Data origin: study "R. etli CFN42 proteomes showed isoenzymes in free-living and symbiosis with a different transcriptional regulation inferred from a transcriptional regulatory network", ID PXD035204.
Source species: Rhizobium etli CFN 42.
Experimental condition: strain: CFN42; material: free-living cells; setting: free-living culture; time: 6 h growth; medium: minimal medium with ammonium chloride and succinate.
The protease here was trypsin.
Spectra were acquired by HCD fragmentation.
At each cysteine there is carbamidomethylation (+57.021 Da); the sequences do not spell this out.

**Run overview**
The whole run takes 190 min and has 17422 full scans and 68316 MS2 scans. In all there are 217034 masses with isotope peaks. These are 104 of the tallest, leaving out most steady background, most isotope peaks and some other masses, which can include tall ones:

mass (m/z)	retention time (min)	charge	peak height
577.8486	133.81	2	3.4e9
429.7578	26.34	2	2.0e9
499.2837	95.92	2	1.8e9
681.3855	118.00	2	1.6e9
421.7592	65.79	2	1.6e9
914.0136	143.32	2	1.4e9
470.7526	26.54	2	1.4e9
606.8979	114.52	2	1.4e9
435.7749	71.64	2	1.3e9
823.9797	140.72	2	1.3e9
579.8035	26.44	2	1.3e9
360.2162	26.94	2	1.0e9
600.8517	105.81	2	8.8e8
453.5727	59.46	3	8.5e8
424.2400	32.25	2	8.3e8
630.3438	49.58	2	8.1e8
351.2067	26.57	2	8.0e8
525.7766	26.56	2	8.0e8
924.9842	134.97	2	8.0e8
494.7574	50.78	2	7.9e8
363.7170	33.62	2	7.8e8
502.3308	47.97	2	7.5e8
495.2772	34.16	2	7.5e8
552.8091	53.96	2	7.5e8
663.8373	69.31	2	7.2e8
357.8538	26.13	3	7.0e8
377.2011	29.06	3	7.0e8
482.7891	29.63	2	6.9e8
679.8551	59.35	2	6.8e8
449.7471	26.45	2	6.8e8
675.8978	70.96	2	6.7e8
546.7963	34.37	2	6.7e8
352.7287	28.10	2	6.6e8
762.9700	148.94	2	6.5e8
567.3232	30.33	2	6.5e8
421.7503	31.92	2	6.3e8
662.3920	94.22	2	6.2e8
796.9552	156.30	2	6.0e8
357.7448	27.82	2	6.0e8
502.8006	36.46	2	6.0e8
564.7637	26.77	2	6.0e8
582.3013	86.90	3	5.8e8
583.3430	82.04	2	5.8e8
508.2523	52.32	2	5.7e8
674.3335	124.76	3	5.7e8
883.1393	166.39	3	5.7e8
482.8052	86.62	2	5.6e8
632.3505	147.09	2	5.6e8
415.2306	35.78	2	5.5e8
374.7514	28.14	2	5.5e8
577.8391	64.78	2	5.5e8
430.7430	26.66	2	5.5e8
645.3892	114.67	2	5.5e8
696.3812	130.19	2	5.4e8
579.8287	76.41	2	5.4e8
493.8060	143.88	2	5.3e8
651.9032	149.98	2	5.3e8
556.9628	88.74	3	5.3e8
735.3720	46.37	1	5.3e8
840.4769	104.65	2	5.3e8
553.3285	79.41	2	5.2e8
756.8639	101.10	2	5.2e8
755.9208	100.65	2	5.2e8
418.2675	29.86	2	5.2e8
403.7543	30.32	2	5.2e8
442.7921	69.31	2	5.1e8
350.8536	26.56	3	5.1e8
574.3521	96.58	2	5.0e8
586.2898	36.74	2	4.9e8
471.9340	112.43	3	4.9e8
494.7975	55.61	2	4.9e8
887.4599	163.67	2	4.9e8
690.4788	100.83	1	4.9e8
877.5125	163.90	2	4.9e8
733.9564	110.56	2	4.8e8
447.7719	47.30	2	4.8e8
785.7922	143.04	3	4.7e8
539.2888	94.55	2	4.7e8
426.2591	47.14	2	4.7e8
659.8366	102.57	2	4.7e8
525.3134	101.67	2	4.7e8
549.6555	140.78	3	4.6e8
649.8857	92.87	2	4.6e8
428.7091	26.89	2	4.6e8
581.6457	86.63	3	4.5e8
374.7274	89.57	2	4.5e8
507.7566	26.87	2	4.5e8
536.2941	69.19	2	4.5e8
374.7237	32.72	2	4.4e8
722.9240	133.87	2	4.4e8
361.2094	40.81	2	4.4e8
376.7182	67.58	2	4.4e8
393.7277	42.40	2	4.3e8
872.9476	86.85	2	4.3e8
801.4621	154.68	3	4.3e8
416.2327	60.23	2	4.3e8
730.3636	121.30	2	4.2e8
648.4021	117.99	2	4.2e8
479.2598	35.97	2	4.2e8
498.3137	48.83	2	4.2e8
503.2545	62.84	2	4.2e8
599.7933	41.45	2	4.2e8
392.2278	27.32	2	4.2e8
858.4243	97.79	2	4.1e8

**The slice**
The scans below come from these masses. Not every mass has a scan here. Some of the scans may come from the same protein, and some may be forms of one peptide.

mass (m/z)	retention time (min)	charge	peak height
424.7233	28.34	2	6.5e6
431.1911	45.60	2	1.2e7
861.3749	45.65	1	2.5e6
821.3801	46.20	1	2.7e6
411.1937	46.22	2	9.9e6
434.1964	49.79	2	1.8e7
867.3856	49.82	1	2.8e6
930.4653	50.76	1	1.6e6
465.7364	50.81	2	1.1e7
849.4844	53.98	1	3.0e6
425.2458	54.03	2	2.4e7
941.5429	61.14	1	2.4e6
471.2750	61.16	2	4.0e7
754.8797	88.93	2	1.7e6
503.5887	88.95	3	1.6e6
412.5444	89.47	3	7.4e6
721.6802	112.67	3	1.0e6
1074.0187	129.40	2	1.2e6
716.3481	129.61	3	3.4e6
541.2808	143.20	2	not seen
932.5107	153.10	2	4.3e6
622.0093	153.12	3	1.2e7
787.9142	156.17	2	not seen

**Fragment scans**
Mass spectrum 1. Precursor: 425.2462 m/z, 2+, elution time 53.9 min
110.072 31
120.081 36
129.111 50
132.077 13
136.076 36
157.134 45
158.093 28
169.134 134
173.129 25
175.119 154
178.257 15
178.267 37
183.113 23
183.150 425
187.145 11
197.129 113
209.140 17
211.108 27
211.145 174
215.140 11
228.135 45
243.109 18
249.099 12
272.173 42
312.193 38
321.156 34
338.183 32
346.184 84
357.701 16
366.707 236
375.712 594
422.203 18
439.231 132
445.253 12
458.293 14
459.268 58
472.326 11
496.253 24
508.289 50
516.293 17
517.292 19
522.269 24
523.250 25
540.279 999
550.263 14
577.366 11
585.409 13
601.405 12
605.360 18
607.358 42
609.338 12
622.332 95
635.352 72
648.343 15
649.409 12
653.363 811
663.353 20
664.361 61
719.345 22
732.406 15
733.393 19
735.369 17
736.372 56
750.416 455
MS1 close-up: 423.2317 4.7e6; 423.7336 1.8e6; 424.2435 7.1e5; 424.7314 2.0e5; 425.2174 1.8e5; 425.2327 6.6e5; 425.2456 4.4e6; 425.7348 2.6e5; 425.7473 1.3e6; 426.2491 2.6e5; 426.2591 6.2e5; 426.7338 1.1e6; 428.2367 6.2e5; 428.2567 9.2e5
Annotation: y1 +R (175.119), y2 +Y (338.183), y3 +T (439.231), y4 +T (540.279), y5 +L (653.363), y6 +P (750.416), y6^2+ (375.712), b2 +VP (197.129), y1-NH3 (158.093), y2-NH3 (321.156), y3-NH3 (422.203), y4-H2O (522.269), y4-NH3 (523.250), y5-H2O (635.352), y6-H2O (732.406), y6-NH3 (733.393), y6-H2O^2+ (366.707), a2 (169.134), internal PL-CO (183.150), internal LT-CO (187.145), internal PL (211.145), internal LT (215.140), internal PLT (312.193), imm. Y (136.076)
Assignment: VPLTTYR
Posterior probability: 99%
Not ruled out: none close

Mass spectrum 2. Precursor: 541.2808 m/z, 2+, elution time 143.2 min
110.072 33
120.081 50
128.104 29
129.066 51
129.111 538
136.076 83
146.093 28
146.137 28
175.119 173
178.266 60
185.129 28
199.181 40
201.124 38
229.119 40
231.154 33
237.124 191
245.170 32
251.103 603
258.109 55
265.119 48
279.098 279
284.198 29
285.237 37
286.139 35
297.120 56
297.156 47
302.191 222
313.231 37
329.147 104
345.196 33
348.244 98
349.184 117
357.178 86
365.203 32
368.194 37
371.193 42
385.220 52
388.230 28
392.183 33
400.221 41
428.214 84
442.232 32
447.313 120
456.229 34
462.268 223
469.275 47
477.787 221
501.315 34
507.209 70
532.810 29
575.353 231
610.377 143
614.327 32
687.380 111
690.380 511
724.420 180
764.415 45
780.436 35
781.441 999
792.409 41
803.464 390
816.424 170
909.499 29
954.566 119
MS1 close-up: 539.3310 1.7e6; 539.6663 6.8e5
Annotation: y1 +R (175.119), y3 +SS (349.184), y4 +L (462.268), y5 +I (575.353), y6 +D (690.380), y7 +L (803.464), b2 +DY (279.098), b3 +L (392.183), b4 +D (507.209), a2 (251.103), imm. Y (136.076)
Assignment: DYLDILSSR
Posterior probability: 99%
Not ruled out: none close

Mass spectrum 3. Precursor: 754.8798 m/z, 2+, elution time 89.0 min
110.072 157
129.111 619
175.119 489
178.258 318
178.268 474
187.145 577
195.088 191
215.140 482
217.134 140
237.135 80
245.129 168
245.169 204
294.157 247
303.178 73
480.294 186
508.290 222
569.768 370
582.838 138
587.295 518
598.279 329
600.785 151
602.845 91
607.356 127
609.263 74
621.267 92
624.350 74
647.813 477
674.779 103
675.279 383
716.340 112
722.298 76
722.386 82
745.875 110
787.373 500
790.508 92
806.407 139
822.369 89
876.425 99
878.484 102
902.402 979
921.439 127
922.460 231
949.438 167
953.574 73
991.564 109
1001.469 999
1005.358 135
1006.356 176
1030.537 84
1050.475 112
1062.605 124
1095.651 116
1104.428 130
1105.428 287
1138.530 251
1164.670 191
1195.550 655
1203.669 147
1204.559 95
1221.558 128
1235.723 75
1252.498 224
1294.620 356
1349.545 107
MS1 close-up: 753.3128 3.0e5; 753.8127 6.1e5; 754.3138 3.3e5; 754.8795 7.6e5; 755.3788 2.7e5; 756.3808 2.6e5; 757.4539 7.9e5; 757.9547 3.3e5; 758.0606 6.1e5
Annotation: y1 +R (175.119), y4 +PWE (587.295), y5 +E (716.340), y6 +A (787.373), y7 +D (902.402), y8 +V (1001.469), y9 +H (1138.530), y9^2+ (569.768), y10 +G (1195.550), y10^2+ (598.279), y11 +V (1294.620), y11^2+ (647.813), b2 +TI (215.140), b5 +VGH (508.290), b6 +V (607.356), b7 +D (722.386), b9 +AE (922.460), a2 (187.145), a5 (480.294), precursor-H2O^2+ (745.875), internal GH (195.088), internal HV (237.135), internal VGH (294.157), imm. H (110.072)
Assignment: TIVGHVDAEPWER
Posterior probability: 99%
Not ruled out: none close

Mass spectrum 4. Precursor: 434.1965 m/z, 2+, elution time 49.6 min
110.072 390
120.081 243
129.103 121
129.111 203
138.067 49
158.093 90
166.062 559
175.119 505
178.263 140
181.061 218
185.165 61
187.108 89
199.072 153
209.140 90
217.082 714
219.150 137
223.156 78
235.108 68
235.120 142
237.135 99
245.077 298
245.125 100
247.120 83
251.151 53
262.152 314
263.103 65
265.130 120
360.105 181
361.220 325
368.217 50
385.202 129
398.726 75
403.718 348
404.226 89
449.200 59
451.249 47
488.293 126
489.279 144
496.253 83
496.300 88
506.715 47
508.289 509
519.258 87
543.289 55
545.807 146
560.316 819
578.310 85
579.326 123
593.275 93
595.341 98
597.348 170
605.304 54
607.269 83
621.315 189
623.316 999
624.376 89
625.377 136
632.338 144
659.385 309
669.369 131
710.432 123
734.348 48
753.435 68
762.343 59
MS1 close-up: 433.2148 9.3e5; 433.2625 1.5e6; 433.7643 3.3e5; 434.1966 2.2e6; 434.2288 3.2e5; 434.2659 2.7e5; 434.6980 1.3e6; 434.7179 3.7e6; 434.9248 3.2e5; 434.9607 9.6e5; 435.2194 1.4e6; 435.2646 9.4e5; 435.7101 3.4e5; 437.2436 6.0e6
Annotation: y1 +R (175.119), y2 +S (262.152), y3 +V (361.220), y4 +F (508.289), y5 +D (623.316), b2 +DE (245.077), b3 +D (360.105), y1-NH3 (158.093), y2-NH3 (245.125), y5-H2O (605.304), y6-H2O (734.348), a2 (217.082), imm. F (120.081)
Assignment: DEDFVSR
Posterior probability: 99%
Not ruled out: none close
Likely interfering peptide: GVLTAHLR (2+, m/z 433.76): y4 (496.300), b6 (579.326), y5 (597.348), y6 (710.432)

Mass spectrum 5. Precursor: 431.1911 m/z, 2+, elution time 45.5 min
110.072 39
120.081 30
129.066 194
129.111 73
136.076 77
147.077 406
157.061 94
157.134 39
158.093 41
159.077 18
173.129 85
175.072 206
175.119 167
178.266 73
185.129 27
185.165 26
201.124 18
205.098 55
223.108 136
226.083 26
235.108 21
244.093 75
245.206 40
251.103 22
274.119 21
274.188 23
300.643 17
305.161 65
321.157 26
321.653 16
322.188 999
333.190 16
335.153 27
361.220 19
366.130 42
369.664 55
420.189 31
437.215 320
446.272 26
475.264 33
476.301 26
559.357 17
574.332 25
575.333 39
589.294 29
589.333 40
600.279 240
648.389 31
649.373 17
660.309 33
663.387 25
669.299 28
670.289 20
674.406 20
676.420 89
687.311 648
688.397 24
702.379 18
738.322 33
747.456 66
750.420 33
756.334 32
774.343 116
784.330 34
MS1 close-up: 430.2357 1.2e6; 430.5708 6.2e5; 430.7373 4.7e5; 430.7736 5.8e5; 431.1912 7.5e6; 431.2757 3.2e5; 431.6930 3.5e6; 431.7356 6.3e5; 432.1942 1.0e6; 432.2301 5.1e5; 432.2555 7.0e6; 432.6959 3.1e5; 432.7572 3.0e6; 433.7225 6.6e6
Annotation: y1 +R (175.119), y2 +F (322.188), y3 +D (437.215), y4 +Y (600.279), y4^2+ (300.643), y5 +S (687.311), y6 +S (774.343), b2 +SS (175.072), y1-NH3 (158.093), y2-NH3 (305.161), y3-NH3 (420.189), y5-H2O (669.299), y5-NH3 (670.289), y5-H2O^2+ (335.153), y6-H2O (756.334), b2-H2O (157.061), b3-H2O (244.093), a2 (147.077), internal SY-CO (223.108), internal SY (251.103), internal SYD (366.130), imm. F (120.081), imm. Y (136.076)
Assignment: SSSYDFR
Posterior probability: 99%
Not ruled out: none close

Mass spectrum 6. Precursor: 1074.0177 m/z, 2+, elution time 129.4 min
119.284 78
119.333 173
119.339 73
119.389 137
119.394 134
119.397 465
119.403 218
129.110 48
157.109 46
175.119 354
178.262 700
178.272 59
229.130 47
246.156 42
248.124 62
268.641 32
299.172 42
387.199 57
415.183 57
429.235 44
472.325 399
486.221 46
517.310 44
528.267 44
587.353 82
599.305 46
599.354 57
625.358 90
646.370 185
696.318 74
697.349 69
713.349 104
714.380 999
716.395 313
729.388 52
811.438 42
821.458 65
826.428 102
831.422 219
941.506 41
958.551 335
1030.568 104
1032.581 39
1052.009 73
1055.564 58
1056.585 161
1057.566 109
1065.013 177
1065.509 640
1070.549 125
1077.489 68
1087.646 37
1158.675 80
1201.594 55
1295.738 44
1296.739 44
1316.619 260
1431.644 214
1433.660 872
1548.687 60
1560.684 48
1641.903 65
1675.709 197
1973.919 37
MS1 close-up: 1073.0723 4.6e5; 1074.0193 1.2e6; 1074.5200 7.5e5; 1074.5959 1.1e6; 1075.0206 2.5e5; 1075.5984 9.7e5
Annotation: y1 +R (175.119), y2 +A (246.156), y4 +LI (472.325), y5 +D (587.353), y6 +E (716.395), y7 +D (831.422), y9 +MD (1077.489), y13 (1433.660), y14 +D (1548.687), b3 +RTE (387.199), b5 +IV (599.354), b6 +D (714.380), b9 +GGL (941.506), b10 +E (1070.549), b11 +M (1201.594), b12 +D (1316.619), b13 +D (1431.644), b14 +E (1560.684), b15 +D (1675.709), y1-H2O (157.109), y2-NH3 (229.130), y18-NH3 (1973.919), b6-NH3 (697.349), precursor-H2O^2+ (1065.013), precursor-NH3^2+ (1065.509)
Assignment: RTEIVDGGLEMDDEDLIAR
Posterior probability: 99%
Not ruled out: none close

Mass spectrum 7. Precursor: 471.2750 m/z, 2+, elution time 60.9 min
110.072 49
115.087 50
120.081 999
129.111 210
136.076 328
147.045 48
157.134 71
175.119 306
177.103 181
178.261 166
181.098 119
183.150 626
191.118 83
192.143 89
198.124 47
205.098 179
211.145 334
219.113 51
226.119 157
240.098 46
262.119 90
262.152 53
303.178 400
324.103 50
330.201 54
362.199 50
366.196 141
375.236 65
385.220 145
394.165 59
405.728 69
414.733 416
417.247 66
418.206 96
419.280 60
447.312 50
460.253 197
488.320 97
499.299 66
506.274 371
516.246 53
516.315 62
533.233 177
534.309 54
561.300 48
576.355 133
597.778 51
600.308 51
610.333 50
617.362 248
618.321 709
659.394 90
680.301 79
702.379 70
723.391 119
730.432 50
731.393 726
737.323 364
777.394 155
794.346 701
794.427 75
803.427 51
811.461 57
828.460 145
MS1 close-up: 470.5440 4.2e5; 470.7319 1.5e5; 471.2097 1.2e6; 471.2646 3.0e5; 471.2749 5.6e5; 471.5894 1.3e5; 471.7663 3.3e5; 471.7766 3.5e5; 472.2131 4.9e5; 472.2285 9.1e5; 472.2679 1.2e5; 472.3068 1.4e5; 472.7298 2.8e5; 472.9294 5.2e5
Annotation: y1 +R (175.119), y2 +S (262.152), y4 +PT (460.253), y5 +T (561.300), y6 +G (618.321), y8 +PI (828.460), y8^2+ (414.733), b2 +LP (211.145), y6-H2O (600.308), y8-H2O^2+ (405.728), a2 (183.150)
Assignment: LPIGTPTSR
Posterior probability: 99%
Not ruled out: none close
Likely interfering peptide: FGGFDDQR (2+, m/z 471.21): b2 (205.098), b3 (262.119), y2 (303.178), y3 (418.206), y4 (533.233), y5 (680.301), y6 (737.323), y7 (794.346)

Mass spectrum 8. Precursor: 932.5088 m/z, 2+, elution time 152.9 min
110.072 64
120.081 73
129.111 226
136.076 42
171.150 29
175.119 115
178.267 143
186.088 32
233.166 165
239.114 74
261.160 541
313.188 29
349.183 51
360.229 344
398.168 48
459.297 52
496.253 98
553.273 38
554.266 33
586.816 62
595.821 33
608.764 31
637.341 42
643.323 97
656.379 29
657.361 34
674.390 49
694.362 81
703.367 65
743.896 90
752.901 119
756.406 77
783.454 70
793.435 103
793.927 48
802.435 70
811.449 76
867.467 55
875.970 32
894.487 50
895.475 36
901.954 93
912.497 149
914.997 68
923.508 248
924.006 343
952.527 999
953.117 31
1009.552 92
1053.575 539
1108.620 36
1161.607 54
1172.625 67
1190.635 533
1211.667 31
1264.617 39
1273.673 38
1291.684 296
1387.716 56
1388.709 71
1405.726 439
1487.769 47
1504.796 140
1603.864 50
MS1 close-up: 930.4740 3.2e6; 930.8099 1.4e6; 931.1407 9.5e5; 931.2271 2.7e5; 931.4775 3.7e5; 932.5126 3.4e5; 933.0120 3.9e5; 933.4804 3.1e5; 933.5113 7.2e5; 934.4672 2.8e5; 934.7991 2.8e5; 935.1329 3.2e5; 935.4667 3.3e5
Annotation: y1 +R (175.119), y3 +SS (349.183), y4 +F (496.253), y5 +F (643.323), y6 +L (756.406), y8 +PV (952.527), y9 +T (1053.575), y10 +H (1190.635), y10^2+ (595.821), y11 +T (1291.684), y12 +N (1405.726), y12^2+ (703.367), y13 +V (1504.796), y13^2+ (752.901), y14 +V (1603.864), y14^2+ (802.435), y15^2+ +F (875.970), b2 +LF (261.160), b3 +V (360.229), b4 +V (459.297), b6 +NT (674.390), b7 +H (811.449), b8 +T (912.497), b9 +P (1009.552), b10 +V (1108.620), y10-H2O (1172.625), y10-H2O^2+ (586.816), y11-H2O (1273.673), y11-H2O^2+ (637.341), y12-H2O (1387.716), y12-NH3 (1388.709), y12-H2O^2+ (694.362), y13-NH3 (1487.769), y13-H2O^2+ (743.896), y14-NH3^2+ (793.927), b6-H2O (656.379), b6-NH3 (657.361), b7-H2O (793.435), b8-H2O (894.487), b8-NH3 (895.475), a2 (233.166), a7 (783.454), precursor-H2O^2+ (923.508), precursor-NH3^2+ (924.006), internal TH (239.114), internal VVN (313.188), imm. H (110.072), imm. F (120.081)
Assignment: LFVVNTHTPVLFFSSR
Posterior probability: 99%
Not ruled out: none close

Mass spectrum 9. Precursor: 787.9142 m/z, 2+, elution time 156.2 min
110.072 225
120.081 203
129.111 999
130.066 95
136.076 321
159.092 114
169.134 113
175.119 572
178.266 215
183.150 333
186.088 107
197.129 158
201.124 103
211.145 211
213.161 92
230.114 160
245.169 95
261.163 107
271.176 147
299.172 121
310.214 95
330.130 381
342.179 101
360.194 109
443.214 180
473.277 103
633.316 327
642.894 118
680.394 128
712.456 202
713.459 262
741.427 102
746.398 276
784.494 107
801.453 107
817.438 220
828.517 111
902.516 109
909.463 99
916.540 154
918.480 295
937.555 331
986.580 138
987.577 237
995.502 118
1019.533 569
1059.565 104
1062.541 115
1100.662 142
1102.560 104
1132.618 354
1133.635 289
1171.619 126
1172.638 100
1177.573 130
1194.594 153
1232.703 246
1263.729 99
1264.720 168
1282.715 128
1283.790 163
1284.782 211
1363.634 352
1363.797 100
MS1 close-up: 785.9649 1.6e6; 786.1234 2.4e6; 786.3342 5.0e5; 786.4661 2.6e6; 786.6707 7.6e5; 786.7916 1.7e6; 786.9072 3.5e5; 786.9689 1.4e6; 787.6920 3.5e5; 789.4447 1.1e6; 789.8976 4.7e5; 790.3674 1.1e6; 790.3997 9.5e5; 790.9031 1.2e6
Annotation: y1 +R (175.119), y5 (633.316), y6 +L (746.398), y7 +A (817.438), y8 +T (918.480), y9 +T (1019.533), y10 +L (1132.618), b3 +DDV (330.130), b4 +L (443.214), y2-NH3 (271.176), internal LGQ (299.172)
Assignment: DDVLLTTALGQCIR
Posterior probability: 99%
Not ruled out: none close

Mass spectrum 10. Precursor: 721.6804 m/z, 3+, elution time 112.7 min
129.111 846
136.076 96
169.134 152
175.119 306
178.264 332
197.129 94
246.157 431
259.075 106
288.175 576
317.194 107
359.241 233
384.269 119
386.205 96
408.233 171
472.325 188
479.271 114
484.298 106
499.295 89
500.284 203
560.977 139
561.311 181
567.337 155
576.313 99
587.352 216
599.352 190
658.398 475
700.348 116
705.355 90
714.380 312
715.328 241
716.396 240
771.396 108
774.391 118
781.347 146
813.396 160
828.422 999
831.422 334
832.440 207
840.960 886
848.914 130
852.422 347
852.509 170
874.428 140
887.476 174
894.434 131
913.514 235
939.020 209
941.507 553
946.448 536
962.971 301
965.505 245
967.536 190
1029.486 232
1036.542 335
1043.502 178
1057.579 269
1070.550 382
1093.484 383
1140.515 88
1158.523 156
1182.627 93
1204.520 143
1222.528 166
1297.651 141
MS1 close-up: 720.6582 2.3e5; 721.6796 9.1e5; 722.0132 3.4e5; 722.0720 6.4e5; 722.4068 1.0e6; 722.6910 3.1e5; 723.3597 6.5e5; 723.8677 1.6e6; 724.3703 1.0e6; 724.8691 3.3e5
Relative to scan 6, this peptide measures about 16.00 Da heavier. Recurring here: that scan's b9, b10, y1, y2, y4, y5, y6 and y7. Shifted by that mass: scan 6's y9 to 1093.484.
Annotation: y1 +R (175.119), y2 +A (246.157), y3 +I (359.241), y4 +L (472.325), y5 +D (587.352), y6 +E (716.396), y7 +D (831.422), y8 +D (946.448), y9 +M[Oxidation] (1093.484), y10 +E (1222.528), b4 (500.284), b5 +V (599.352), b6 +D (714.380), b7 +G (771.396), b7^2+ (386.205), b8 +G (828.422), b9 +L (941.507), b10 +E (1070.550), y9-CH4SO (1029.486), y10-CH4SO (1158.523), y10-H2O (1204.520), a9 (913.514), precursor-CH4SO^3+ (700.348)
Assignment: RTEIVDGGLEM[Oxidation]DDEDLIAR
Posterior probability: 99%
Not ruled out: none close

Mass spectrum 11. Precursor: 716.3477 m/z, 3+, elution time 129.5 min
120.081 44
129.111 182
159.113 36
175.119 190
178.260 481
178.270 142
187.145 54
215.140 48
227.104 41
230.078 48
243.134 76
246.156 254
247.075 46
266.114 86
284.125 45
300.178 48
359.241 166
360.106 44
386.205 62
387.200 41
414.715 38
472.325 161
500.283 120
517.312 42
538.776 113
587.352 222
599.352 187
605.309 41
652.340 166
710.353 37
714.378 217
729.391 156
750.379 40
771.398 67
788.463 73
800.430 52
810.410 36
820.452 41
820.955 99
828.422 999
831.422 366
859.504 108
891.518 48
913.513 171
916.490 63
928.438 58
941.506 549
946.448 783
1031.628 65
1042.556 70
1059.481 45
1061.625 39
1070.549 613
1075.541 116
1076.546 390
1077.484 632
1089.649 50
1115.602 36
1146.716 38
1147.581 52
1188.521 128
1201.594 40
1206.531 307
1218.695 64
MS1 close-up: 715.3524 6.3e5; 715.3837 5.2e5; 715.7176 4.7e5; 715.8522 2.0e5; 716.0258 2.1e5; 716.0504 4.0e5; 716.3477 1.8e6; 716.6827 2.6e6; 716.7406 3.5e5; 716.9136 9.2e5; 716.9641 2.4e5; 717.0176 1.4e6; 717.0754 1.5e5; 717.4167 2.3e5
The same neutral mass as scan 6, in a different charge state and at about the same time. Shared peaks include that scan's b10, b11, y1, y2, y4, y5, y7 and y9.
Annotation: y1 +R (175.119), y2 +A (246.156), y3 +I (359.241), y4 +L (472.325), y5 +D (587.352), y7 +DE (831.422), y8 +D (946.448), y9 +M (1077.484), y10 +E (1206.531), b3 +RTE (387.200), b4 +I (500.283), b5 +V (599.352), b5^2+ (300.178), b6 +D (714.378), b7 +G (771.398), b7^2+ (386.205), b8 +G (828.422), b8^2+ (414.715), b9 +L (941.506), b10 +E (1070.549), b11 +M (1201.594), y8-H2O (928.438), y9-H2O (1059.481), y10-H2O (1188.521), b8-H2O (810.410), a8 (800.430), a9 (913.513), a10 (1042.556), internal EI-CO (215.140), internal DGG (230.078), internal EI (243.134), internal MD (247.075), internal DDE (360.106)
Assignment: RTEIVDGGLEMDDEDLIAR
Posterior probability: 99%
Not ruled out: none close

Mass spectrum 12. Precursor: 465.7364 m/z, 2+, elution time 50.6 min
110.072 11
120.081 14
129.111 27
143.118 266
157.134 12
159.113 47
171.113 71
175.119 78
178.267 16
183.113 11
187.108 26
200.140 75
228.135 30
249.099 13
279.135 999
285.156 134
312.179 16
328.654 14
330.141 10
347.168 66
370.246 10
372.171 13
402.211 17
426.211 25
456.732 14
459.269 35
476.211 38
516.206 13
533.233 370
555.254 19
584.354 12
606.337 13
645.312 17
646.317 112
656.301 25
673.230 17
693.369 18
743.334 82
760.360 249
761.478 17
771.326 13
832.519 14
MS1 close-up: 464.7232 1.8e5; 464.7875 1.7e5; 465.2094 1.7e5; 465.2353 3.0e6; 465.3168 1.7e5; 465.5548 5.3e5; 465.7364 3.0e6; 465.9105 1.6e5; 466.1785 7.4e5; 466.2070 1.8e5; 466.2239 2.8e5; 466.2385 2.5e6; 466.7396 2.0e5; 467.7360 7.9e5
Annotation: y1 +R (175.119), y3 +GD (347.168), y4 +E (476.211), y5 +G (533.233), y6 +L (646.317), y7 +N (760.360), b2 +GI (171.113), b3 +N (285.156), y3-NH3 (330.141), y5-NH3 (516.206), y7-NH3 (743.334), y7-NH3^2+ (372.171), a2 (143.118), precursor-H2O^2+ (456.732), internal IN-CO (200.140), internal IN (228.135)
Assignment: GINLGEGDR
Posterior probability: 99%
Not ruled out: none close
Likely interfering peptide: RGPDEM[Oxidation]SFANVR (3+, m/z 465.55): b4 (426.211), y4 (459.269), b5 (555.254), y5 (606.337), y6 (693.369)

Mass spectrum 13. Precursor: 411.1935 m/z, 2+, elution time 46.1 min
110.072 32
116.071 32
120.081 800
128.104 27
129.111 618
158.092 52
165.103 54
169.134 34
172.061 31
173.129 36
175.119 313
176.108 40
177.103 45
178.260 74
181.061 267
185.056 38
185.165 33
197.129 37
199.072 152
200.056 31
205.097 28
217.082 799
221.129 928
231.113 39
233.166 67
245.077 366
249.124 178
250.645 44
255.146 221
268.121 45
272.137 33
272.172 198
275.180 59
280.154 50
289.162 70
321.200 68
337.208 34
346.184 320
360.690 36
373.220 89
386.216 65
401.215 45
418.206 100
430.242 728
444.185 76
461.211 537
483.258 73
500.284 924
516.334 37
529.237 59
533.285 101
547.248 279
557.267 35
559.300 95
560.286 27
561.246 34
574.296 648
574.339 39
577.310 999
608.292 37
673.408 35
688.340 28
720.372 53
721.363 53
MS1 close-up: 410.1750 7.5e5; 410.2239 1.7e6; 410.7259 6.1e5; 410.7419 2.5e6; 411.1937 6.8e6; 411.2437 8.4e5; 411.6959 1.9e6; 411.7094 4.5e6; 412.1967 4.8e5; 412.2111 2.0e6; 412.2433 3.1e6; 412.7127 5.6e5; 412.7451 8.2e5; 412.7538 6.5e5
Annotation: y1 +R (175.119), y2 +P (272.172), y3 +T (373.220), y4 +G (430.242), y5 +F (577.310), y5^2+ (289.162), b2 +DE (245.077), y1-NH3 (158.092), y2-NH3 (255.146), y5-H2O (559.300), y5-NH3 (560.286), y5-H2O^2+ (280.154), y6-H2O (688.340), a2 (217.082), internal FG-CO (177.103), internal FG (205.097), imm. F (120.081)
Assignment: DEFGTPR
Posterior probability: 90%
Not ruled out: none close

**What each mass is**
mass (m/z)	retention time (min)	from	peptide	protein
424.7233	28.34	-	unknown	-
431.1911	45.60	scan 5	SSSYDFR	gyrA
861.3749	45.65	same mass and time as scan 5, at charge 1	SSSYDFR	gyrA
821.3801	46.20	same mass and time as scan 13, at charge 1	DEFGTPR	gyrA
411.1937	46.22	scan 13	DEFGTPR	gyrA
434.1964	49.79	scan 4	DEDFVSR	gyrA
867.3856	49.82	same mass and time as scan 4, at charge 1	DEDFVSR	gyrA
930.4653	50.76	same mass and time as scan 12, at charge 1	GINLGEGDR	gyrA
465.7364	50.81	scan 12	GINLGEGDR	gyrA
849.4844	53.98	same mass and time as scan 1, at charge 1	VPLTTYR	gyrA
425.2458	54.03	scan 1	VPLTTYR	gyrA
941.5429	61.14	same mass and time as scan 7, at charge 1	LPIGTPTSR	gyrA
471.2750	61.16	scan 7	LPIGTPTSR	gyrA
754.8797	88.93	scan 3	TIVGHVDAEPWER	gyrA
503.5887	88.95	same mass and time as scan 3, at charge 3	TIVGHVDAEPWER	gyrA
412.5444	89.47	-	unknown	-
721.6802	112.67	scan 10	RTEIVDGGLEM[Oxidation]DDEDLIAR	gyrA
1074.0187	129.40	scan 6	RTEIVDGGLEMDDEDLIAR	gyrA
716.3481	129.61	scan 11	RTEIVDGGLEMDDEDLIAR	gyrA
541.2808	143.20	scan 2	DYLDILSSR	gyrA
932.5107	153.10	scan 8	LFVVNTHTPVLFFSSR	gyrA
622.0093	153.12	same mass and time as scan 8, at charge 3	LFVVNTHTPVLFFSSR	gyrA
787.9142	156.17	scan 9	DDVLLTTALGQCIR	gyrA

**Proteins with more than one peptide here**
- Scans 1, 2, 3, 4, 5, 6, 7, 8, 9, 10, 11, 12 and 13: 11 peptides of DNA gyrase subunit A (gyrA, Q2K8E2). These scans cover residues 453-461, 477-502, 518-524, 540-562, 573-581, 662-675, 694-702, 707-719 and 780-786 of its 908 residues.